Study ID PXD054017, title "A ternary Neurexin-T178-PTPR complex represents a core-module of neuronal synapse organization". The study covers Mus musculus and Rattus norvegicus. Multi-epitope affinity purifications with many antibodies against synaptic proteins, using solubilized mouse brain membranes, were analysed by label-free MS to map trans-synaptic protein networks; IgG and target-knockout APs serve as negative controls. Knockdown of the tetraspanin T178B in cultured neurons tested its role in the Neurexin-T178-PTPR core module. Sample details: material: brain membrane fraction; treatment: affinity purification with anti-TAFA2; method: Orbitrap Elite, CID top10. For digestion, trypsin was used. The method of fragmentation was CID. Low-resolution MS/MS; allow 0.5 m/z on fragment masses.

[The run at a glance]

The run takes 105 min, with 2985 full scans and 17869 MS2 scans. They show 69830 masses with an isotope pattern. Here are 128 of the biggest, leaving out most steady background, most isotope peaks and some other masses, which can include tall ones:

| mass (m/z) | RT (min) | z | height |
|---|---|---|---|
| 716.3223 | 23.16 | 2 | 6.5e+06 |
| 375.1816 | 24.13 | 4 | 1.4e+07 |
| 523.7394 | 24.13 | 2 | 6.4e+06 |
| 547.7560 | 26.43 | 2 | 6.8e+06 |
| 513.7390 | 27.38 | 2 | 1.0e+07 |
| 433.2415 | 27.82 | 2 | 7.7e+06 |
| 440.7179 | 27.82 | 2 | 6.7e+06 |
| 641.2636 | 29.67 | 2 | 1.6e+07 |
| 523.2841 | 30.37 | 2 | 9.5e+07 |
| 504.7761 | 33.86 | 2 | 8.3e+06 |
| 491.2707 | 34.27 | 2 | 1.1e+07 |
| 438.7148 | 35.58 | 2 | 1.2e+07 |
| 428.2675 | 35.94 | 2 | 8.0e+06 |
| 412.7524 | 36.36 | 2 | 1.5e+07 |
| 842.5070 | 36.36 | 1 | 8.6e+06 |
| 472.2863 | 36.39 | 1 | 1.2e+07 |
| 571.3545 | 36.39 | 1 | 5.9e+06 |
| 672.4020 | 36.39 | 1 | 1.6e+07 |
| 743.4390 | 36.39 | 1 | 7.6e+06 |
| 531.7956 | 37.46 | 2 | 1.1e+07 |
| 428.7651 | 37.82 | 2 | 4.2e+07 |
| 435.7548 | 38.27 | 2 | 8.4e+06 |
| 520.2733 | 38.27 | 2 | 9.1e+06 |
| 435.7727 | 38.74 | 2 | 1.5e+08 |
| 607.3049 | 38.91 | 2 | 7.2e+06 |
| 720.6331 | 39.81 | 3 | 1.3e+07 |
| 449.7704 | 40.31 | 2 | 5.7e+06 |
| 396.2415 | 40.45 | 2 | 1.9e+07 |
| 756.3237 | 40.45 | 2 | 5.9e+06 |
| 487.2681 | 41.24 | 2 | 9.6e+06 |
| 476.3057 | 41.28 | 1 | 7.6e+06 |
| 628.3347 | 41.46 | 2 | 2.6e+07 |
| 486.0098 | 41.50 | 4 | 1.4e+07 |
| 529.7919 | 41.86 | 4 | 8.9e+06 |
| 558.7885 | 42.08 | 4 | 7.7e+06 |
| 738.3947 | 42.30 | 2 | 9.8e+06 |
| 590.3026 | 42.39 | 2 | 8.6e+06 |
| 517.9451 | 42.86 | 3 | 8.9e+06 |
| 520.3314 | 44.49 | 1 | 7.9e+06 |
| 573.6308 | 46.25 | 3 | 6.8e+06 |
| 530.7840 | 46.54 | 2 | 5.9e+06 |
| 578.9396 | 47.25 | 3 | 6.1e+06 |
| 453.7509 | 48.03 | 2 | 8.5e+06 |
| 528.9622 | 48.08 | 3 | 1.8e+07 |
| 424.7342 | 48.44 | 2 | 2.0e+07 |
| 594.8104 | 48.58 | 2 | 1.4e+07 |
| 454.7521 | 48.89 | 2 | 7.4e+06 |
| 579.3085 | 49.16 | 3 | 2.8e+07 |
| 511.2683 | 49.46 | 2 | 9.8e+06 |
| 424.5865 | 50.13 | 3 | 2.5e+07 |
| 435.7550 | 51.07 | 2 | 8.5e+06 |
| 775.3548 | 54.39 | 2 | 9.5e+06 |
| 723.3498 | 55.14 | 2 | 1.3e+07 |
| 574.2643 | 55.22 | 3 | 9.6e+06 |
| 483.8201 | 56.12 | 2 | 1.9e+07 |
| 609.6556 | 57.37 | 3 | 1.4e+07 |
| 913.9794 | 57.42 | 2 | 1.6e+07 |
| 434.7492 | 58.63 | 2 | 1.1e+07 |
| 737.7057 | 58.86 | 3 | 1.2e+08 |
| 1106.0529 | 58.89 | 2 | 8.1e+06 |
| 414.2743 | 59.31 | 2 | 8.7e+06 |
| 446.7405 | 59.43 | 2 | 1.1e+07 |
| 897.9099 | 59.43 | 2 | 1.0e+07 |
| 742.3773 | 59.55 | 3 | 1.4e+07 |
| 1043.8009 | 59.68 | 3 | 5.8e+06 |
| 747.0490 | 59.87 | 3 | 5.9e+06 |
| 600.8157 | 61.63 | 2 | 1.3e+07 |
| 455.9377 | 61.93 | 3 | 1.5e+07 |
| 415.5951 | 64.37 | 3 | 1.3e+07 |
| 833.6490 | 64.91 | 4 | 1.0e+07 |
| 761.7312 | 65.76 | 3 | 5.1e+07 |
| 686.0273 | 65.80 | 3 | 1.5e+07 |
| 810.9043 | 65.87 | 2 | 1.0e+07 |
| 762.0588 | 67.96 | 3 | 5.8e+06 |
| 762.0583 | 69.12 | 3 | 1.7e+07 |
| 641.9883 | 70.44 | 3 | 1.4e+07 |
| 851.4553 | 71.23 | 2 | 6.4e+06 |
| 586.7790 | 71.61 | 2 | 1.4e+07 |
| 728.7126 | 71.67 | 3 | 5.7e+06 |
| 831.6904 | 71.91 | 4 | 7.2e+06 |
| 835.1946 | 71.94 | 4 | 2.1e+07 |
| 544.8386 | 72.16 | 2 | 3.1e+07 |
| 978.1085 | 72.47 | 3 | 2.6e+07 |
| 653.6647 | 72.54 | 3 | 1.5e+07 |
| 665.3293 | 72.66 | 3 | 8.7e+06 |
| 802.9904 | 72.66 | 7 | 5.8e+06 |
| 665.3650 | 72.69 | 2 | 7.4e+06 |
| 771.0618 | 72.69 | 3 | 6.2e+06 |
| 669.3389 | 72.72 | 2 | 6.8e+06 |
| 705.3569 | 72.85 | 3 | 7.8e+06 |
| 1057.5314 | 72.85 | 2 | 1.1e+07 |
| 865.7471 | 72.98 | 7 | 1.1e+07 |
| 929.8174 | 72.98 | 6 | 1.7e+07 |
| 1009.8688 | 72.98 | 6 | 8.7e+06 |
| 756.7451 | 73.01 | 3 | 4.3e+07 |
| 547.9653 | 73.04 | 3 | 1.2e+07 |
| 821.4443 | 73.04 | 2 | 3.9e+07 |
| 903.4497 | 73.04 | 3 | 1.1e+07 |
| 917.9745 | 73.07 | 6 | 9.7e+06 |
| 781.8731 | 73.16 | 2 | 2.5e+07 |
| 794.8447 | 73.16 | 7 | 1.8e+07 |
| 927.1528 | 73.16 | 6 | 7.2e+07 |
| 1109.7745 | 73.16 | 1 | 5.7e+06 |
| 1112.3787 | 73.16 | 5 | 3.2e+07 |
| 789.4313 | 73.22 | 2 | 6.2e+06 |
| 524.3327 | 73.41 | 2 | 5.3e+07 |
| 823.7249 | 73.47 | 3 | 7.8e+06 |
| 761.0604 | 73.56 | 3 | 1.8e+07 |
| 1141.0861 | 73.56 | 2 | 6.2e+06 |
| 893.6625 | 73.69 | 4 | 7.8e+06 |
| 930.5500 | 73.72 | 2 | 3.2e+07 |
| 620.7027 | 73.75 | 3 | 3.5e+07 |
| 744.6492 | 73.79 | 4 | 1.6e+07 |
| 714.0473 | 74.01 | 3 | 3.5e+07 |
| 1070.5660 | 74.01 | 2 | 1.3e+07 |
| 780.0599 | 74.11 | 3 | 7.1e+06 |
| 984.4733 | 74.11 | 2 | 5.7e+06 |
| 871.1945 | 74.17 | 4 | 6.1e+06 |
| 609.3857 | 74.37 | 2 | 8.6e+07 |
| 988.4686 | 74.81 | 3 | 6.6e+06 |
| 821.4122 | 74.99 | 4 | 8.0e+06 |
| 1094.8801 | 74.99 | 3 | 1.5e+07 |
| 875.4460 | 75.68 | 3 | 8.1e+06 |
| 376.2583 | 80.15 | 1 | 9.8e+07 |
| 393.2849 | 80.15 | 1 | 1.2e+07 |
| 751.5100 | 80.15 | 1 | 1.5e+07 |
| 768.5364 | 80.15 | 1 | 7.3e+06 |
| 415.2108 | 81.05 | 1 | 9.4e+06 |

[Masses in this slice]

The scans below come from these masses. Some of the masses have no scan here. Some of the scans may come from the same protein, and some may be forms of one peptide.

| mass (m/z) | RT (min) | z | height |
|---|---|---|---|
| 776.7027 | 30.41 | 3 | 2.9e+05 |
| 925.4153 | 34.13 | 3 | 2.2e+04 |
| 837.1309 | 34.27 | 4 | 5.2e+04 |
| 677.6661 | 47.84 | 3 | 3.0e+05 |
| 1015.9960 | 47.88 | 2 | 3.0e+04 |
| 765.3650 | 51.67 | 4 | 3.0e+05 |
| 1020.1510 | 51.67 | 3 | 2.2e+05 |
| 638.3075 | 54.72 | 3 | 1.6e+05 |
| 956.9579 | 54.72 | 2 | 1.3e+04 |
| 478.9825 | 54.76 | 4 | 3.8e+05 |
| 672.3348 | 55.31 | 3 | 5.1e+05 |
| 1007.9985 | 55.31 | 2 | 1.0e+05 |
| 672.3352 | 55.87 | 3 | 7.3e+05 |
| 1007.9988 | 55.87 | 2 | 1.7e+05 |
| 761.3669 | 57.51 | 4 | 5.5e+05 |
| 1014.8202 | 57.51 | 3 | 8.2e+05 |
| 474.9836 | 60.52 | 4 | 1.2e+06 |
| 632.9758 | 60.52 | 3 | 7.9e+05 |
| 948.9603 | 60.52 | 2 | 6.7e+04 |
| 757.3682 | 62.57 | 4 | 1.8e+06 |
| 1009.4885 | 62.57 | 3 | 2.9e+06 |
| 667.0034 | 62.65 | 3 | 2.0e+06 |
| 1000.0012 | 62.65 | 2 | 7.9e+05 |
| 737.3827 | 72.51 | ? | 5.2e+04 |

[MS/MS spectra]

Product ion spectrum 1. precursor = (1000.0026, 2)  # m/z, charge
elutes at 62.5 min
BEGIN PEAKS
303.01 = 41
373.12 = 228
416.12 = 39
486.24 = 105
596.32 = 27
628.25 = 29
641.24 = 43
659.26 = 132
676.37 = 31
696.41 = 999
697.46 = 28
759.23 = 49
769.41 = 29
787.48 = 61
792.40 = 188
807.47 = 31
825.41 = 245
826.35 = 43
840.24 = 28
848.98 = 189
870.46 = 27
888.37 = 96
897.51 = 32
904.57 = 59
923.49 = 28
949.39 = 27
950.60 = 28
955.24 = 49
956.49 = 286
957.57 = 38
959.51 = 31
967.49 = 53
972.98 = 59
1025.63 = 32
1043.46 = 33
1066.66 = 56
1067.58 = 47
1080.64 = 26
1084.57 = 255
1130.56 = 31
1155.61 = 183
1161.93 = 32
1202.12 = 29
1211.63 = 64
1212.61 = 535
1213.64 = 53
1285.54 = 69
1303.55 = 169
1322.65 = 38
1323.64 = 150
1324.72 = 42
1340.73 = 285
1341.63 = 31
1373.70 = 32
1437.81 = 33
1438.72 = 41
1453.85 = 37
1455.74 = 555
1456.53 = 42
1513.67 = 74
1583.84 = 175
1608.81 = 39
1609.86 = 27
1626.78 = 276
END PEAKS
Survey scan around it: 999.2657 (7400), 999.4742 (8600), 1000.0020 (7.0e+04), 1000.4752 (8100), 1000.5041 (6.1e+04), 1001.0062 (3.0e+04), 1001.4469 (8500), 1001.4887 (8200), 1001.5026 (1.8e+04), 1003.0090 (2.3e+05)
ID: (+42.01)-MEIKDQGAQMEPLLPTR
Confidence: 99%
Competing matches: none
Interpreted peaks: 303.01 -> b2 | 373.12 -> y3 | 416.12 -> b3 | 486.24 -> y4 | 641.24 -> b5-H2O | 659.26 -> b5 | 696.41 -> y6 | 697.46 -> y6 13C | 769.41 -> b6-H2O | 787.48 -> b6 | 792.40 -> y14^2 | 807.47 -> y7-H2O | 825.41 -> y7 | 848.98 -> y15^2 | 897.51 -> b8-H2O | 956.49 -> y8 | 957.57 -> y8 13C | 1043.46 -> b9 | 1066.66 -> y9-H2O | 1084.57 -> y9 | 1155.61 -> y10 | 1212.61 -> y11 | 1213.64 -> y11 13C | 1285.54 -> b11-H2O | 1303.55 -> b11 | 1322.65 -> y12-H2O | 1323.64 -> y12-NH3 | 1324.72 -> y12-NH3 13C | 1340.73 -> y12 | 1341.63 -> y12 13C | 1437.81 -> y13-H2O | 1438.72 -> y13-NH3 | 1455.74 -> y13 | 1513.67 -> b13 | 1583.84 -> y14 | 1608.81 -> b14-H2O | 1626.78 -> b14

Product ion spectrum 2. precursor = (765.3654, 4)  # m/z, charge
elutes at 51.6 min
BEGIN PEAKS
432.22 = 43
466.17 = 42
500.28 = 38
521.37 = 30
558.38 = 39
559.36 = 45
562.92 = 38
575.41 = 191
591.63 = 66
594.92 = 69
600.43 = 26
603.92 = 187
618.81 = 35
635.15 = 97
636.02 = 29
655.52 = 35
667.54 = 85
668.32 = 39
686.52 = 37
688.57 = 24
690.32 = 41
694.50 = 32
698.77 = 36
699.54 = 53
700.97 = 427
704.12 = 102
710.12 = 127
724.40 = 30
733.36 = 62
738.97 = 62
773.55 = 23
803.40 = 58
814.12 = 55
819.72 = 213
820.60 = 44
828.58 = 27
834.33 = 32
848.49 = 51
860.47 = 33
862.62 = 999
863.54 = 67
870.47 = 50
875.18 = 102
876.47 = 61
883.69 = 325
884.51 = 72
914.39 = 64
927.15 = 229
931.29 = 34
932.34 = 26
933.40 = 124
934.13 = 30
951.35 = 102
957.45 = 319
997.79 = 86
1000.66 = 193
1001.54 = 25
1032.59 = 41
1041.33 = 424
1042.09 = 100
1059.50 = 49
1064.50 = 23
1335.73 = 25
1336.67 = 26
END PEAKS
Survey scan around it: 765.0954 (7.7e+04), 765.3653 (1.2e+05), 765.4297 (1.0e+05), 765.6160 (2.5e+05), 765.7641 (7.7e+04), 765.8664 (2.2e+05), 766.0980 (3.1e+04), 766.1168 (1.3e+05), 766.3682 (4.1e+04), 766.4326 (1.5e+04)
ID: (+42.01)-M(+15.99)EIKDQGAQM(+15.99)EPLLPTRNDEEAVVDR
Confidence: 99%
Competing matches: none
Interpreted peaks: 432.22 -> b3 | 559.36 -> y5 | 575.41 -> y15^3 | 603.92 -> b10^2 | 667.54 -> y17^3 | 700.97 -> y12^2 | 710.12 -> y18^3 or b18^3 | 773.55 -> b13^2 | 803.40 -> b6 | 814.12 -> y14^2 | 860.47 -> b7 | 862.62 -> y15^2 | 927.15 -> y16^2 | 931.29 -> b8 | 951.35 -> y25-H2O^3 | 957.45 -> y25^3 | 1000.66 -> y17^2 | 1041.33 -> b9-H2O | 1059.50 -> b9

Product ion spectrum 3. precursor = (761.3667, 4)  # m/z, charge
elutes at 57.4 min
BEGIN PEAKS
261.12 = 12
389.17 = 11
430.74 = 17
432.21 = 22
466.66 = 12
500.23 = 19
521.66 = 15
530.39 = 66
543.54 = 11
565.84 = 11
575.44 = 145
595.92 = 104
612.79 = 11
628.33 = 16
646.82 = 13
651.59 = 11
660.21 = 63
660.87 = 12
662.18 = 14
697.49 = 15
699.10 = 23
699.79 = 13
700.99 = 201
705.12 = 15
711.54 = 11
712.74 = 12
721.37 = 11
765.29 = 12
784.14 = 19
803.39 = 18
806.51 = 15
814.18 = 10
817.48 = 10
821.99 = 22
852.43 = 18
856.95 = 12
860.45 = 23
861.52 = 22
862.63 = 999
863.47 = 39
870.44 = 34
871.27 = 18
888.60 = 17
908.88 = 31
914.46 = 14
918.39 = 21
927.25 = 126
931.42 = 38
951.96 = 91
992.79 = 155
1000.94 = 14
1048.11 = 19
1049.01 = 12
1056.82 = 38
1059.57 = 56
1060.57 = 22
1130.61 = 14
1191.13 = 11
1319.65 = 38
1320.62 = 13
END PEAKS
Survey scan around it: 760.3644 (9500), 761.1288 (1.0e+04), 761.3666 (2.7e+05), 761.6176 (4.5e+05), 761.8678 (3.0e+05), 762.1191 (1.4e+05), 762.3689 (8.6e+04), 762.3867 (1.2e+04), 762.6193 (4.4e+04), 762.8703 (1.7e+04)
Compared with scan 2, this peptide measures about 15.99 Da lighter. The peaks in common include that scan's b3, b7, b8, b9, y12^2, y15^2, y15^3 and y16^2. Shifted by that mass, divided by the ion's charge: that scan's b10^2 to 595.92, y17^2 to 992.79, y25^3 to 951.96.
ID: (+42.01)-M(+15.99)EIKDQGAQMEPLLPTRNDEEAVVDR
Confidence: 99%
Competing matches: none
Interpreted peaks: 432.21 -> b3 | 530.39 -> b9^2 | 575.44 -> y15^3 | 595.92 -> b10^2 | 700.99 -> y12^2 | 821.99 -> b14^2 | 860.45 -> b7 | 862.63 -> y15^2 | 870.44 -> b15^2 | 908.88 -> y24^3 | 927.25 -> y16^2 | 931.42 -> b8 | 951.96 -> y25^3 | 992.79 -> y17^2 | 1056.82 -> y18^2 | 1059.57 -> b9 | 1060.57 -> b9 13C | 1319.65 -> b11 | 1320.62 -> b11 13C

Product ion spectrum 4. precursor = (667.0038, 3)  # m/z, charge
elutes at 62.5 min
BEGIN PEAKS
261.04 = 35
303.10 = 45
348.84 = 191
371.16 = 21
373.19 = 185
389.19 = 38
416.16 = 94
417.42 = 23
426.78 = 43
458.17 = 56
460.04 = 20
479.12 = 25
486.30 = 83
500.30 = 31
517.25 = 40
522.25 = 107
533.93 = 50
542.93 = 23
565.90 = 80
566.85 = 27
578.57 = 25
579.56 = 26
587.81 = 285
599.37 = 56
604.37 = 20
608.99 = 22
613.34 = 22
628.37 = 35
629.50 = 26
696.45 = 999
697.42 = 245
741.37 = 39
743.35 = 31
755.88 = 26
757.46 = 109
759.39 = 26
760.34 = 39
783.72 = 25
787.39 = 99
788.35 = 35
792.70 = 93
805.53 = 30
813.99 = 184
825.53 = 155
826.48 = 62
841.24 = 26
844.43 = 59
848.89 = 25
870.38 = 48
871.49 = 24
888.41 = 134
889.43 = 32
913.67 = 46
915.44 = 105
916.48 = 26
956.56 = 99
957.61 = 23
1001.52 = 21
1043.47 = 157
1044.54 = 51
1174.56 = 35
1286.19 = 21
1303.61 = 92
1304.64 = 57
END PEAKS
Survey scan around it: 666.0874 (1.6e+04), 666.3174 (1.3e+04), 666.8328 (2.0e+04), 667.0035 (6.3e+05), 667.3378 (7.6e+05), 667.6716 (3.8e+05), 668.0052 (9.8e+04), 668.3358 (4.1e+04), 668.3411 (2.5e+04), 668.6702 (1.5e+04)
Same neutral mass as scan 1, in a different charge state and at about the same time. Shared peaks include scan 1's b11, y3, y4, y6, y7, y8, y14^2 and y15^2.
ID: (+42.01)-MEIKDQGAQMEPLLPTR
Confidence: 99%
Competing matches: none
Interpreted peaks: 303.10 -> b2 | 348.84 -> y6^2 | 373.19 -> y3 | 416.16 -> b3 | 458.17 -> b8^2 | 486.30 -> y4 | 522.25 -> b9^2 | 542.93 -> y9^2 | 587.81 -> b10^2 | 599.37 -> y5 | 696.45 -> y6 | 697.42 -> y6 13C | 757.46 -> b13^2 | 759.39 -> a6 | 787.39 -> b6 | 788.35 -> b6 13C | 792.70 -> y14^2 | 813.99 -> b14^2 | 825.53 -> y7 | 844.43 -> b7 | 848.89 -> y15^2 | 913.67 -> y16^2 | 915.44 -> b8 | 916.48 -> b8 13C | 956.56 -> y8 | 957.61 -> y8 13C | 1043.47 -> b9 | 1044.54 -> b9 13C | 1174.56 -> b10 | 1303.61 -> b11 | 1304.64 -> b11 13C

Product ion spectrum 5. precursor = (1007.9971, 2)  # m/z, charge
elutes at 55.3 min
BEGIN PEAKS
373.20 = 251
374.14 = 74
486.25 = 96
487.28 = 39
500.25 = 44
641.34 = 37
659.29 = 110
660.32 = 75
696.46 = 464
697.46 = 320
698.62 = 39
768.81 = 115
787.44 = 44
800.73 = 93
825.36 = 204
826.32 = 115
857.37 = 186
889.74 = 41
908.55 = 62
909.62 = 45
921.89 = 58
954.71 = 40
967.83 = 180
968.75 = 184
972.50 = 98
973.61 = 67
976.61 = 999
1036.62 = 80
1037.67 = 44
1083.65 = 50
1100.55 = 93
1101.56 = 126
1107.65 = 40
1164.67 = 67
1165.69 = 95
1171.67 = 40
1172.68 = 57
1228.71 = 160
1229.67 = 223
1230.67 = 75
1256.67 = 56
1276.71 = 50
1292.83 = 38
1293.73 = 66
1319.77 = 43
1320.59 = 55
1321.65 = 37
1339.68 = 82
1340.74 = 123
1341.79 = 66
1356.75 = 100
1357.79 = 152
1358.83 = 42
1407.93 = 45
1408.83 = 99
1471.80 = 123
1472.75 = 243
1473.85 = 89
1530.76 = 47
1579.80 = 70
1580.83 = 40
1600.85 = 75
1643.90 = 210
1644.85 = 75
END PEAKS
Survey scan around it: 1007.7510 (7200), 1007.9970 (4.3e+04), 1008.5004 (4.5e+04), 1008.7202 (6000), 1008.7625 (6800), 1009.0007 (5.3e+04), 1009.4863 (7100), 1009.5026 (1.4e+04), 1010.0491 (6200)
Relative to scan 1, this peptide measures about 15.99 Da heavier. Shared peaks include scan 1's b5, b6, y3, y4, y6 and y7. Shifted by that mass: scan 1's y8 to 972.50, y9 to 1100.55, y10 to 1171.67, y11 to 1228.71, y12 to 1356.75.
ID: (+42.01)-MEIKDQGAQM(+15.99)EPLLPTR
Confidence: 99%
Competing matches: none
Interpreted peaks: 373.20 -> y3 | 374.14 -> y3 13C | 486.25 -> y4 | 487.28 -> y4 13C | 641.34 -> b5-H2O | 659.29 -> b5 | 696.46 -> y6 | 787.44 -> b6 | 800.73 -> y14^2 | 825.36 -> y7 | 972.50 -> y8 | 973.61 -> y8 13C | 1083.65 -> y9-NH3 | 1100.55 -> y9 | 1171.67 -> y10 | 1228.71 -> y11 | 1339.68 -> y12-NH3 | 1356.75 -> y12 | 1471.80 -> y13

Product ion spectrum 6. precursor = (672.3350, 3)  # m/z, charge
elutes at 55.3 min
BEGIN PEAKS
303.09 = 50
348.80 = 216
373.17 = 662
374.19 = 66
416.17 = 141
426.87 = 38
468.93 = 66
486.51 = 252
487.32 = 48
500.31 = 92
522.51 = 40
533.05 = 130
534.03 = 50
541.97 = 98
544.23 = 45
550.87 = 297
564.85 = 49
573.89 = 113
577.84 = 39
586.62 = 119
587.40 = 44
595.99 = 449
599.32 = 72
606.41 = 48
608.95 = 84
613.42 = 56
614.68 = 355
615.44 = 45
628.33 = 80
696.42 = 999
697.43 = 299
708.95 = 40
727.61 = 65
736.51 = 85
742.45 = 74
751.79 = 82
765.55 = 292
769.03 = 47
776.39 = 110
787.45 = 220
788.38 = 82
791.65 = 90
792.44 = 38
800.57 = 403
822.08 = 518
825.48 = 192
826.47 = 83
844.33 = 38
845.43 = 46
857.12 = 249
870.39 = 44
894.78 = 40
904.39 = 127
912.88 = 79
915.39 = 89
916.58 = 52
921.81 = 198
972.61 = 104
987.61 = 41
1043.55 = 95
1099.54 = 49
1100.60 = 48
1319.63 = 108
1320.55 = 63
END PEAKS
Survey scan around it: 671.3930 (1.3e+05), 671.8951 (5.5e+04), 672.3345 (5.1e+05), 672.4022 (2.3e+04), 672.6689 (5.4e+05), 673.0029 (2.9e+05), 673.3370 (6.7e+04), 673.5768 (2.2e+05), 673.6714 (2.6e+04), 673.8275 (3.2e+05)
Same neutral mass as scan 5, in a different charge state and at about the same time. Shared peaks include scan 5's b6, y3, y4, y6, y7, y8 and y14^2.
ID: (+42.01)-MEIKDQGAQM(+15.99)EPLLPTR
Confidence: 99%
Competing matches: none
Interpreted peaks: 303.09 -> b2 | 348.80 -> y6^2 | 373.17 -> y3 | 374.19 -> y3 13C | 416.17 -> b3 | 486.51 -> y4 | 487.32 -> y4 13C | 522.51 -> b9^2 | 541.97 -> y9-H2O^2 | 544.23 -> b4 | 550.87 -> y9^2 | 586.62 -> y10^2 | 595.99 -> b10^2 | 599.32 -> y5 | 614.68 -> y11^2 or y16^3 | 696.42 -> y6 | 697.43 -> y6 13C | 708.95 -> b12^2 | 727.61 -> y13-H2O^2 | 736.51 -> y13^2 | 765.55 -> b13^2 | 787.45 -> b6 | 788.38 -> b6 13C | 791.65 -> y14-H2O^2 | 800.57 -> y14^2 | 822.08 -> b14^2 | 825.48 -> y7 | 844.33 -> b7 | 857.12 -> y15^2 | 870.39 -> b15^2 | 915.39 -> b8 | 916.58 -> b8 13C | 921.81 -> y16^2 | 972.61 -> y8 | 1043.55 -> b9 | 1319.63 -> b11 | 1320.55 -> b11 13C

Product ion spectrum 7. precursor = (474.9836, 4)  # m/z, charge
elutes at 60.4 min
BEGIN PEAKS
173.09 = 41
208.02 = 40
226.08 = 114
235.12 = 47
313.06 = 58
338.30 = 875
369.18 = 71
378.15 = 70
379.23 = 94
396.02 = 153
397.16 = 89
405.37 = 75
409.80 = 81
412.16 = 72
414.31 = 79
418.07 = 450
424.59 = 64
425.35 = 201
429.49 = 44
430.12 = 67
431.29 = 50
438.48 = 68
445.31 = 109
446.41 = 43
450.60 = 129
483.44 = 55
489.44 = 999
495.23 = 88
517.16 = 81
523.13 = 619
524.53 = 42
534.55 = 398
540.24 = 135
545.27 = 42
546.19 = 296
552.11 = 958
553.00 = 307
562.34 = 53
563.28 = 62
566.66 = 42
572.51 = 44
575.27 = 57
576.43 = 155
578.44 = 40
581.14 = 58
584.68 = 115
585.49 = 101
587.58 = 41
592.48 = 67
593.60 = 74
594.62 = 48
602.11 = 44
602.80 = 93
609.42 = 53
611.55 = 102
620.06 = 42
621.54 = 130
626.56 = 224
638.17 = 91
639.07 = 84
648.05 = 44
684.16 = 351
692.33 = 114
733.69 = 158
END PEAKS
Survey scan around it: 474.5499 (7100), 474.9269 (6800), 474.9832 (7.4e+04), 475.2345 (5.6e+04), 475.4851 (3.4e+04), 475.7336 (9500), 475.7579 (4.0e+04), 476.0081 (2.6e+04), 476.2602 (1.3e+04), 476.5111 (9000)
ID: ENSTVDFSKVDLHFMK
Confidence: 99%
Competing matches: none
Interpreted peaks: 226.08 -> b2-H2O | 338.30 -> y5^2 | 418.07 -> y10^3 | 425.35 -> y3 | 445.31 -> y7^2 | 489.44 -> y12^3 | 523.13 -> y13^3 | 552.11 -> y14^3 | 562.34 -> y4 | 602.80 -> b11-H2O^2 | 626.56 -> y10^2 | 684.16 -> y11^2 | 733.69 -> y12^2

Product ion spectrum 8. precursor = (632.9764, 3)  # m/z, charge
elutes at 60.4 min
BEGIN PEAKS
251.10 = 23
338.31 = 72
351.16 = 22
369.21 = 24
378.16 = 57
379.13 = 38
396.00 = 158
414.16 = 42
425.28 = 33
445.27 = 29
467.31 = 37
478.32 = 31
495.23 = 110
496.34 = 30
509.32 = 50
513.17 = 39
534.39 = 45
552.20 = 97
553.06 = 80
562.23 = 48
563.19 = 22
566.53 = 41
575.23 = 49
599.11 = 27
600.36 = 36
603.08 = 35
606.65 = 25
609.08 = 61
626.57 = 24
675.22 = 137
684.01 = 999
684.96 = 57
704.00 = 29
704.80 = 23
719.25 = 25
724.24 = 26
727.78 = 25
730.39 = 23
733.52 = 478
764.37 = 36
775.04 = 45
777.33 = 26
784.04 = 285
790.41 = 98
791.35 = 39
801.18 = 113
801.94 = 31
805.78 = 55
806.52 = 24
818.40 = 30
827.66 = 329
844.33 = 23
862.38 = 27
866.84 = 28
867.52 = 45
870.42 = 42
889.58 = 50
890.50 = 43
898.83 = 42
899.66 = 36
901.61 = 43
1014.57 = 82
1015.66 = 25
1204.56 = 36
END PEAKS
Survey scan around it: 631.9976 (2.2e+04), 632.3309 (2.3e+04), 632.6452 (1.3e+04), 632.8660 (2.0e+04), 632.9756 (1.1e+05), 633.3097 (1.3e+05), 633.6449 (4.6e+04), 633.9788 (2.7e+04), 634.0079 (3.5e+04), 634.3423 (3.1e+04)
The same neutral mass as scan 7, at another charge and at about the same time. Shared peaks include scan 7's y3, y4, y11^2, y12^2 and y14^3.
ID: ENSTVDFSKVDLHFMK
Confidence: 99%
Competing matches: none
Interpreted peaks: 396.00 -> y6^2 | 414.16 -> b4-H2O | 425.28 -> y3 | 509.32 -> y8^2 | 513.17 -> b5-H2O | 552.20 -> y14^3 | 562.23 -> y4 | 563.19 -> y4 13C | 675.22 -> y5 | 684.01 -> y11^2 | 733.52 -> y12^2 | 784.04 -> y13^2 | 790.41 -> y6 | 791.35 -> y6 13C | 801.18 -> b14-H2O^2 | 827.66 -> y14^2 | 889.58 -> y7

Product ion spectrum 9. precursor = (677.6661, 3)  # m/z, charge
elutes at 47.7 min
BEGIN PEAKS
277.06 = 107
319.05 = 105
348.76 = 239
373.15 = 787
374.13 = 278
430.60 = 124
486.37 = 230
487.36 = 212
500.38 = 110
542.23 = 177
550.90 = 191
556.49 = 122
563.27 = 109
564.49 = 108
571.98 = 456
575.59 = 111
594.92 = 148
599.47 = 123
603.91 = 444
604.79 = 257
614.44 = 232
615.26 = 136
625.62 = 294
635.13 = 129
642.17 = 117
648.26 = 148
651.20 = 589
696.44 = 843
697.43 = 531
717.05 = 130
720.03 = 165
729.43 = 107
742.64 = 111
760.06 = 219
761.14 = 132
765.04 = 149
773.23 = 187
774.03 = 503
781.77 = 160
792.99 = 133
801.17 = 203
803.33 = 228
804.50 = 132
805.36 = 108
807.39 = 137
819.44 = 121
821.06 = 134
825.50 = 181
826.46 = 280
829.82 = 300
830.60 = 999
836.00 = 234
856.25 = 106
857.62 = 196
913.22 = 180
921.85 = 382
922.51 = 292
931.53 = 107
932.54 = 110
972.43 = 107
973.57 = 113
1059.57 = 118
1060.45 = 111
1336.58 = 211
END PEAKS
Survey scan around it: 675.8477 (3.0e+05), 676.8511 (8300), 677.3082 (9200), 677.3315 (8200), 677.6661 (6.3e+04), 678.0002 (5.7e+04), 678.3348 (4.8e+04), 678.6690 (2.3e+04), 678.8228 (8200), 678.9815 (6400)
Compared with scan 6, this peptide measures about 15.99 Da heavier. The peaks in common include scan 6's y4, y5, y6, y6^2, y7, y8, y9^2 and y16^2. Moved by the same mass, divided by the ion's charge: that scan's b2 to 319.05, b6 to 803.33, b8 to 931.53, b9 to 1059.57, b10^2 to 603.91.
ID: (+42.01)-M(+15.99)EIKDQGAQM(+15.99)EPLLPTR
Confidence: 98%
Competing matches: none
Interpreted peaks: 319.05 -> b2 | 348.76 -> y6^2 | 373.15 -> y3 | 374.13 -> y3 13C | 430.60 -> b7^2 | 486.37 -> y4 | 550.90 -> y9^2 | 571.98 -> y15^3 | 594.92 -> b10-H2O^2 | 599.47 -> y5 | 603.91 -> b10^2 | 696.44 -> y6 | 717.05 -> b12^2 | 773.23 -> b13^2 | 803.33 -> b6 | 804.50 -> b6 13C | 807.39 -> y7-H2O | 821.06 -> b14-H2O^2 | 825.50 -> y7 | 829.82 -> b14^2 | 921.85 -> y16^2 | 931.53 -> b8 | 972.43 -> y8 | 1059.57 -> b9

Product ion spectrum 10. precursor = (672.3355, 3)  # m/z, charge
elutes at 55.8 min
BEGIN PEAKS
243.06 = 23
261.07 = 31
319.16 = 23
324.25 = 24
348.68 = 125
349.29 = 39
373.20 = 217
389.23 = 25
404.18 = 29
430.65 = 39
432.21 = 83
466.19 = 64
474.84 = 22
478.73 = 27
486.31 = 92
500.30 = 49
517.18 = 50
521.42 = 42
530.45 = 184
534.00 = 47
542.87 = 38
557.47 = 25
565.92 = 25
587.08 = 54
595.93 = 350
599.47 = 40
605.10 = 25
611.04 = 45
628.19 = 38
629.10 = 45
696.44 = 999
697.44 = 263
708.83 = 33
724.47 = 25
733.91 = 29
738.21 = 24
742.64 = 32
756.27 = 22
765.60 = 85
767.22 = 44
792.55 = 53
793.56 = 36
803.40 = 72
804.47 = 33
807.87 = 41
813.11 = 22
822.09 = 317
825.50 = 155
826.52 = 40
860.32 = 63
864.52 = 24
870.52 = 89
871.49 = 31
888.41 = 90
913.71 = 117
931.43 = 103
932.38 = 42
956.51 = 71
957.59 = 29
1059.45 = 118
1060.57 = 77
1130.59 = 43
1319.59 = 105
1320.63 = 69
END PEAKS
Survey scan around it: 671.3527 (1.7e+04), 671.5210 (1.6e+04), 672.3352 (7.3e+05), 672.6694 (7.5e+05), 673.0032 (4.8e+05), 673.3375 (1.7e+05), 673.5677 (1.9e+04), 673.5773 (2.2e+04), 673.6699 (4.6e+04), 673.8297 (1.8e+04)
The same precursor as scan 6. A modification may sit on another residue here, which would move the fragments between the two sites. The peaks in common include that scan's b14^2, b15^2, y3, y4, y5, y6, y6^2 and y7.
ID: (+42.01)-M(+15.99)EIKDQGAQMEPLLPTR
Confidence: 99%
Competing matches: none
Interpreted peaks: 319.16 -> b2 | 348.68 -> y6^2 | 373.20 -> y3 | 404.18 -> a3 | 432.21 -> b3 | 466.19 -> b8^2 | 478.73 -> y8^2 | 486.31 -> y4 | 530.45 -> b9^2 | 542.87 -> y9^2 | 595.93 -> b10^2 | 599.47 -> y5 | 696.44 -> y6 | 697.44 -> y6 13C | 708.83 -> b12^2 | 765.60 -> b13^2 | 792.55 -> y14^2 | 803.40 -> b6 | 804.47 -> b6 13C | 822.09 -> b14^2 | 825.50 -> y7 | 826.52 -> y7 13C | 860.32 -> b7 | 870.52 -> b15^2 | 913.71 -> y16^2 | 931.43 -> b8 | 932.38 -> b8 13C | 956.51 -> y8 | 957.59 -> y8 13C | 1059.45 -> b9 | 1060.57 -> b9 13C | 1319.59 -> b11 | 1320.63 -> b11 13C

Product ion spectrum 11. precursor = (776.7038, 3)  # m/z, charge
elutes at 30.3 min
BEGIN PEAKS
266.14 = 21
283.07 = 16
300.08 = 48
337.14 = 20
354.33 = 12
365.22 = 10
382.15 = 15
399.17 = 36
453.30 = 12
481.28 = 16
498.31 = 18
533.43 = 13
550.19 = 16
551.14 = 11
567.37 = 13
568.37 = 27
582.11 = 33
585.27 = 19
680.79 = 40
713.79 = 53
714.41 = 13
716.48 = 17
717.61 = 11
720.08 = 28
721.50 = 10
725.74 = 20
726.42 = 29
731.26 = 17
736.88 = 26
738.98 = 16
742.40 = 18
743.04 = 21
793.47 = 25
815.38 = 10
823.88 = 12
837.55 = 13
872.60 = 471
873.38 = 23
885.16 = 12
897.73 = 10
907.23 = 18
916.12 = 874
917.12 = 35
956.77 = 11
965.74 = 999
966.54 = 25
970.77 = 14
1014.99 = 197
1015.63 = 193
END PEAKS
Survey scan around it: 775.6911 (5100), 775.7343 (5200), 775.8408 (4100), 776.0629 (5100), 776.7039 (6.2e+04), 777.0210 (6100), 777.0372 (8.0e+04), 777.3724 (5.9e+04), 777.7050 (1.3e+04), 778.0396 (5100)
ID: NGQVVSPQSAPAC(+57.02)AENKNDVSR
Confidence: 90%
Competing matches: none
Interpreted peaks: 300.08 -> b3 | 399.17 -> b4 | 568.37 -> b6-NH3 | 582.11 -> y16^3 | 680.79 -> y12^2 | 793.47 -> b8-NH3 | 872.60 -> y16^2 | 916.12 -> y17^2 | 965.74 -> y18^2 | 1014.99 -> y19^2

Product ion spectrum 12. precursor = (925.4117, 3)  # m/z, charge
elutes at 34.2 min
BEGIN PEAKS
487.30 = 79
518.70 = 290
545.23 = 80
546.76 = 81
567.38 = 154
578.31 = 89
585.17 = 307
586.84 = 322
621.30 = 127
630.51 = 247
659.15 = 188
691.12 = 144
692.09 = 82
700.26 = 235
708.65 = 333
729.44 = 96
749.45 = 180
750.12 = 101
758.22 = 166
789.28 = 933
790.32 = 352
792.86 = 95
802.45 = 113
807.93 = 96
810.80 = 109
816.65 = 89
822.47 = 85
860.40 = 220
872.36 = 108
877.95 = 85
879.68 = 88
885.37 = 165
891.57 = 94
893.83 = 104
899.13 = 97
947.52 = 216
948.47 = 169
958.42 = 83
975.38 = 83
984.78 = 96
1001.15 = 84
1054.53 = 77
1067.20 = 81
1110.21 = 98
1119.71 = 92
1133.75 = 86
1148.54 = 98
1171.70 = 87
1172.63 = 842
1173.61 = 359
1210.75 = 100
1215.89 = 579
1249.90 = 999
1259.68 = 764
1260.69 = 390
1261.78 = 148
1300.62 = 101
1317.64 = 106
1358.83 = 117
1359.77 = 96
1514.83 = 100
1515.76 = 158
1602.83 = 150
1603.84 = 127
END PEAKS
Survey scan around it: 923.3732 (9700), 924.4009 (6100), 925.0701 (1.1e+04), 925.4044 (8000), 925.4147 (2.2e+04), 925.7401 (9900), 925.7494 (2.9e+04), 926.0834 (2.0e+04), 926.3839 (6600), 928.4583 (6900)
ID: QSEPNSMDKN(+0.98)GQVVSPQSAPAC(+57.02)AENK
Confidence: 75%
Competing matches: QSEPNSMDKNGQ(+0.98)VVSPQSAPAC(+57.02)AENK (15%)
Interpreted peaks, taking the likeliest candidate: 586.84 -> y11^2 | 621.30 -> y5 | 630.51 -> y12^2 | 708.65 -> b13^2 | 729.44 -> y14^2 | 749.45 -> b14-H2O^2 | 789.28 -> y7 | 790.32 -> y7 13C | 810.80 -> y23^3 | 860.40 -> y8 | 872.36 -> b8-NH3 | 879.68 -> y17^2 | 947.52 -> y9 | 984.78 -> b19-H2O^2 | 1001.15 -> y19^2 | 1110.21 -> y21^2 | 1148.54 -> b22-H2O^2 | 1172.63 -> y11 | 1173.61 -> y11 13C | 1215.89 -> y23^2 | 1259.68 -> y12 | 1260.69 -> y12 13C | 1300.62 -> b12-NH3 | 1317.64 -> b12 | 1358.83 -> y13 | 1359.77 -> y13 13C | 1515.76 -> b14 | 1602.83 -> b15 | 1603.84 -> b15 13C

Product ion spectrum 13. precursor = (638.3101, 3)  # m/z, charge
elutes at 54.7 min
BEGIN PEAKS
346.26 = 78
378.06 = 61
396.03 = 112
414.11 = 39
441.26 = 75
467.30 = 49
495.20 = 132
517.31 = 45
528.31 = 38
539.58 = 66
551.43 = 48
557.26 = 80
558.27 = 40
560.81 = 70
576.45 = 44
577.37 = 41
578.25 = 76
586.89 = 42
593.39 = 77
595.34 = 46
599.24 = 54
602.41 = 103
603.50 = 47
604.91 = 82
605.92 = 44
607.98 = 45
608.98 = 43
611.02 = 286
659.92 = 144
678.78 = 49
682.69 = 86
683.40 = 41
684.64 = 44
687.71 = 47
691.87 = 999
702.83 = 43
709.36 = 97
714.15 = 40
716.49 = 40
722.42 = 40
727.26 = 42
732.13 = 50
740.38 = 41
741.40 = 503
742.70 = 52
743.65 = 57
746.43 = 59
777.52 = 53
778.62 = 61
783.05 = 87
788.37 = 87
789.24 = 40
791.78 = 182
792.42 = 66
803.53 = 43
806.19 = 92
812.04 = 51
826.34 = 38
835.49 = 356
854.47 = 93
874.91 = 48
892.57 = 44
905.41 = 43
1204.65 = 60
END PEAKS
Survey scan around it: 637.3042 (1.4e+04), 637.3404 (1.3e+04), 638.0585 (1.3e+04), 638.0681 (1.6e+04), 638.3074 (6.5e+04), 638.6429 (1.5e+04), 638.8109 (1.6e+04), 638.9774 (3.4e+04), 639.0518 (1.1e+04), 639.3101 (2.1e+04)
Compared with scan 8, this peptide measures about 16.00 Da heavier. Shifted by that mass, divided by the ion's charge: that scan's y3 to 441.26, y4 to 578.25, y6 to 806.19, y7 to 905.41, y8^2 to 517.31.
ID: ENSTVDFSKVDLHFM(+15.99)K
Confidence: 99%
Competing matches: none
Interpreted peaks: 414.11 -> b4-H2O | 441.26 -> y3 | 517.31 -> y8^2 | 560.81 -> y9^2 | 578.25 -> y4 | 691.87 -> y11^2 | 741.40 -> y12^2 | 783.05 -> y13-H2O^2 | 788.37 -> y6-H2O | 789.24 -> y6-H2O 13C | 791.78 -> y13^2 | 806.19 -> y6 | 835.49 -> y14^2 | 892.57 -> y15^2 | 905.41 -> y7

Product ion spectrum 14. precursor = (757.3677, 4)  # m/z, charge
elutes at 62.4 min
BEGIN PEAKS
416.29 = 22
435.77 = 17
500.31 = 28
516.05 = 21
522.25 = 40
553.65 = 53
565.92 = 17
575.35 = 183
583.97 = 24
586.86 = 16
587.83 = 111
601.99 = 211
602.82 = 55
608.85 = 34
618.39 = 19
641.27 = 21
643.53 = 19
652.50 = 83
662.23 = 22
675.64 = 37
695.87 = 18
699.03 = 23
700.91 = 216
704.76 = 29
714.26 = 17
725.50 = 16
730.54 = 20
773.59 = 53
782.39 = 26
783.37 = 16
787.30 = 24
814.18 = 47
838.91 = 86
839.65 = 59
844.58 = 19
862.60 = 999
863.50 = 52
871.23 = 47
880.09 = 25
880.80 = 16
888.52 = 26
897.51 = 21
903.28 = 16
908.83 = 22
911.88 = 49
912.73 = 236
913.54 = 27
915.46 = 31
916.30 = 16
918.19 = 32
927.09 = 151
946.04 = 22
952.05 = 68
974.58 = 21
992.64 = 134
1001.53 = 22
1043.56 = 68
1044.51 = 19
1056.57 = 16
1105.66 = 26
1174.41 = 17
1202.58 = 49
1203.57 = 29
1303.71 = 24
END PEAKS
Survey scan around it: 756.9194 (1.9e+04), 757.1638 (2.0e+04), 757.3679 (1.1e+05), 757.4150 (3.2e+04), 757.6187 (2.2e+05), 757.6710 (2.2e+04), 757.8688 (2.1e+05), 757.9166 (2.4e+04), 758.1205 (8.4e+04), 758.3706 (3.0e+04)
Compared with scan 3, the neutral mass is about 16.00 Da lighter. The peaks in common include scan 3's y15^3, y16^2 and y17^2. Moved by the same mass, divided by the ion's charge: scan 3's b3 to 416.29, b8 to 915.46, b9 to 1043.56, b9^2 to 522.25, b10^2 to 587.83.
ID: (+42.01)-MEIKDQGAQMEPLLPTRNDEEAVVDR
Confidence: 99%
Competing matches: none
Interpreted peaks: 416.29 -> b3 | 522.25 -> b9^2 | 575.35 -> y15^3 | 587.83 -> b10^2 | 601.99 -> y10^2 | 641.27 -> b5-H2O | 652.50 -> b11^2 or y11^2 | 700.91 -> b12^2 or y12^2 | 787.30 -> b6 | 862.60 -> y15^2 or b15^2 | 897.51 -> b8-H2O | 912.73 -> b16^2 | 915.46 -> b8 | 916.30 -> b8 13C | 927.09 -> y16^2 | 992.64 -> y17^2 | 1043.56 -> b9 | 1044.51 -> b9 13C | 1105.66 -> b19^2 | 1202.58 -> y10 | 1203.57 -> y10 13C

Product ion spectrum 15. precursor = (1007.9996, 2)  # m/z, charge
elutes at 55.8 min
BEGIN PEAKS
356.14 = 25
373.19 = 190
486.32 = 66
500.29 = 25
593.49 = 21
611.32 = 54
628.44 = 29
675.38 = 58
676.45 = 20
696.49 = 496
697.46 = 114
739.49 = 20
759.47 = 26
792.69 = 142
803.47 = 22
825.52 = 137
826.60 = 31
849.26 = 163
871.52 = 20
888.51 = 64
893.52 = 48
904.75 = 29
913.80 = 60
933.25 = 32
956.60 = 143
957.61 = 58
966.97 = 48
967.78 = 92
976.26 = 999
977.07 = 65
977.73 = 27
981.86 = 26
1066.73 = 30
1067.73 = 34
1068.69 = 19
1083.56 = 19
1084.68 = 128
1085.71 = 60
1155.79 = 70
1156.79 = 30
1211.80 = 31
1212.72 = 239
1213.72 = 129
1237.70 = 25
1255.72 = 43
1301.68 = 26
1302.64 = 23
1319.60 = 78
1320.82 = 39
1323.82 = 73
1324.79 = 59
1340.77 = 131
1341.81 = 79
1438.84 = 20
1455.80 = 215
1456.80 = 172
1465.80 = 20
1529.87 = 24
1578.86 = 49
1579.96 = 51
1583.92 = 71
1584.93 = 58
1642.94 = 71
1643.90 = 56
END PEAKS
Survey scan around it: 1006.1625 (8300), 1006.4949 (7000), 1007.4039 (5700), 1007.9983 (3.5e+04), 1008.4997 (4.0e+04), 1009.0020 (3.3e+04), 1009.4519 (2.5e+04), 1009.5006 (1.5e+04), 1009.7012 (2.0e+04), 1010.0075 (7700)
Same neutral mass as scan 10, in a different charge state and at about the same time. Recurring here: scan 10's b6, b11, y3, y4, y6, y7, y8 and y14^2.
ID: (+42.01)-M(+15.99)EIKDQGAQMEPLLPTR
Confidence: 99%
Competing matches: none
Interpreted peaks: 373.19 -> y3 | 486.32 -> y4 | 675.38 -> b5 | 676.45 -> b5 13C | 696.49 -> y6 | 697.46 -> y6 13C | 792.69 -> y14^2 | 803.47 -> b6 | 825.52 -> y7 | 826.60 -> y7 13C | 849.26 -> y15^2 | 956.60 -> y8 | 957.61 -> y8 13C | 1066.73 -> y9-H2O | 1067.73 -> y9-NH3 | 1068.69 -> y9-NH3 13C | 1084.68 -> y9 | 1085.71 -> y9 13C | 1155.79 -> y10 | 1156.79 -> y10 13C | 1212.72 -> y11 | 1213.72 -> y11 13C | 1301.68 -> b11-H2O | 1319.60 -> b11 | 1323.82 -> y12-NH3 | 1324.79 -> y12-NH3 13C | 1340.77 -> y12 | 1341.81 -> y12 13C | 1438.84 -> y13-NH3 | 1455.80 -> y13 | 1456.80 -> y13 13C | 1529.87 -> b13 | 1583.92 -> y14 | 1584.93 -> y14 13C | 1642.94 -> b14 | 1643.90 -> b14 13C

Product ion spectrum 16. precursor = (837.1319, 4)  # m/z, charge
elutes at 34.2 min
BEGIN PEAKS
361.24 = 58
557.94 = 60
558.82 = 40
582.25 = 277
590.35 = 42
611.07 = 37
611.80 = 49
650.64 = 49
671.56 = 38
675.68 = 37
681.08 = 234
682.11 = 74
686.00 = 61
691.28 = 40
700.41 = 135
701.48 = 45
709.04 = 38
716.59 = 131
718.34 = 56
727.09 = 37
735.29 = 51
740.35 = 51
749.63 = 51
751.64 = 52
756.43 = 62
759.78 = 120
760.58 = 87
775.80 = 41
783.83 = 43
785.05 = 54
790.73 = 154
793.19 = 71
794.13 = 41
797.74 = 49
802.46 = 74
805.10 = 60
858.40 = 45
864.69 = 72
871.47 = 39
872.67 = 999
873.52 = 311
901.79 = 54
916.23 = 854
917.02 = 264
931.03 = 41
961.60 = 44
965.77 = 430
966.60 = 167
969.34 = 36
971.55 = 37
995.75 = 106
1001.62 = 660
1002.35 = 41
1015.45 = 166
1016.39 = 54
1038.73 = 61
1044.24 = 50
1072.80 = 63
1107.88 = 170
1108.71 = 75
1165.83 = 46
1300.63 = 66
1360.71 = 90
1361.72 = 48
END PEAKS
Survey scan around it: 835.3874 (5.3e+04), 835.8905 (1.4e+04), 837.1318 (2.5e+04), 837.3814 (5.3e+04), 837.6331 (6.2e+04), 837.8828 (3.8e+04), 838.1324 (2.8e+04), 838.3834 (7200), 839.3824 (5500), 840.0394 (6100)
ID: QSEPNSMDKN(+0.98)GQVVSPQSAPAC(+57.02)AENKNDVSR
Confidence: 45%
Competing matches: QSEPNSMDKNGQVVSPQ(+0.98)SAPAC(+57.02)AENKNDVSR (20%); QSEPNSMDKNGQVVSPQSAPAC(+57.02)AEN(+0.98)KNDVSR (15%); QSEPNSMDKNGQ(+0.98)VVSPQSAPAC(+57.02)AENKNDVSR (5%)
Interpreted peaks, taking the likeliest candidate: 361.24 -> y3 | 582.25 -> y16^3 | 590.35 -> y5 | 681.08 -> y12^2 | 700.41 -> y6-H2O | 701.48 -> y6-H2O 13C | 716.59 -> y13^2 | 718.34 -> y6 | 759.78 -> y14^2 | 872.67 -> y16^2 | 916.23 -> y17^2 | 961.60 -> y8 | 965.77 -> y18^2 | 1001.62 -> y28^3 | 1015.45 -> y9-NH3 or y19^2 | 1107.88 -> y21^2 | 1360.71 -> y12 | 1361.72 -> y12 13C

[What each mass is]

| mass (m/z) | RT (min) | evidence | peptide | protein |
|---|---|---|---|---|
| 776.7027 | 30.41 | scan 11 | NGQVVSPQSAPAC(+57.02)AENKNDVSR | a variant or close relative of Slc4a10 |
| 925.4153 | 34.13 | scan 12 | QSEPNSMDKN(+0.98)GQVVSPQSAPAC(+57.02)AENK (site uncertain) | a variant or close relative of Slc4a10 |
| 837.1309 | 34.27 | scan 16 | QSEPNSMDKN(+0.98)GQVVSPQSAPAC(+57.02)AENKNDVSR (site uncertain) | a variant or close relative of Slc4a10 |
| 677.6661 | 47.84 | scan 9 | (+42.01)-M(+15.99)EIKDQGAQM(+15.99)EPLLPTR | Slc4a10 |
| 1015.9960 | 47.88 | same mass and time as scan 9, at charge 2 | (+42.01)-M(+15.99)EIKDQGAQM(+15.99)EPLLPTR | Slc4a10 |
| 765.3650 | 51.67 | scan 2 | (+42.01)-M(+15.99)EIKDQGAQM(+15.99)EPLLPTRNDEEAVVDR | Slc4a10 |
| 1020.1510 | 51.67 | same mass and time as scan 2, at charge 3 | (+42.01)-M(+15.99)EIKDQGAQM(+15.99)EPLLPTRNDEEAVVDR | Slc4a10 |
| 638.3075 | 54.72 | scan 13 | ENSTVDFSKVDLHFM(+15.99)K | a variant or close relative of Slc4a10 |
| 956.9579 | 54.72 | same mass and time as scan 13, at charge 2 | ENSTVDFSKVDLHFM(+15.99)K | a variant or close relative of Slc4a10 |
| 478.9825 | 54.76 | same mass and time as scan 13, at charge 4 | ENSTVDFSKVDLHFM(+15.99)K | a variant or close relative of Slc4a10 |
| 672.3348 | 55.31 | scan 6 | (+42.01)-MEIKDQGAQM(+15.99)EPLLPTR | Slc4a10 |
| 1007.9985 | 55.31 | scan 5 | (+42.01)-MEIKDQGAQM(+15.99)EPLLPTR | Slc4a10 |
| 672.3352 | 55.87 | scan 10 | (+42.01)-M(+15.99)EIKDQGAQMEPLLPTR | Slc4a10 |
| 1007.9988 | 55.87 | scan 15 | (+42.01)-M(+15.99)EIKDQGAQMEPLLPTR | Slc4a10 |
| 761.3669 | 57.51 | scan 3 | (+42.01)-M(+15.99)EIKDQGAQMEPLLPTRNDEEAVVDR | Slc4a10 |
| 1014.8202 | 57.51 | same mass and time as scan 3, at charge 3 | (+42.01)-M(+15.99)EIKDQGAQMEPLLPTRNDEEAVVDR | Slc4a10 |
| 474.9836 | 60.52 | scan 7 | ENSTVDFSKVDLHFMK | a variant or close relative of Slc4a10 |
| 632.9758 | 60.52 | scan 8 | ENSTVDFSKVDLHFMK | a variant or close relative of Slc4a10 |
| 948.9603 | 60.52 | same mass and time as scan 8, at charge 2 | ENSTVDFSKVDLHFMK | a variant or close relative of Slc4a10 |
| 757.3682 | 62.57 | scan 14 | (+42.01)-MEIKDQGAQMEPLLPTRNDEEAVVDR | Slc4a10 |
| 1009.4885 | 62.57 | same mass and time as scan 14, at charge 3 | (+42.01)-MEIKDQGAQMEPLLPTRNDEEAVVDR | Slc4a10 |
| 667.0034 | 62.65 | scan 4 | (+42.01)-MEIKDQGAQMEPLLPTR | Slc4a10 |
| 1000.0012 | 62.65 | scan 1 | (+42.01)-MEIKDQGAQMEPLLPTR | Slc4a10 |
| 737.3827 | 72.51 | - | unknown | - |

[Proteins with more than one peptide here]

- Scans 1, 2, 3, 4, 5, 6, 7, 8, 9, 10, 11, 12, 13, 14, 15 and 16: 6 peptides of Sodium-driven chloride bicarbonate exchanger (Slc4a10, Q5DTL9) or of its close relatives.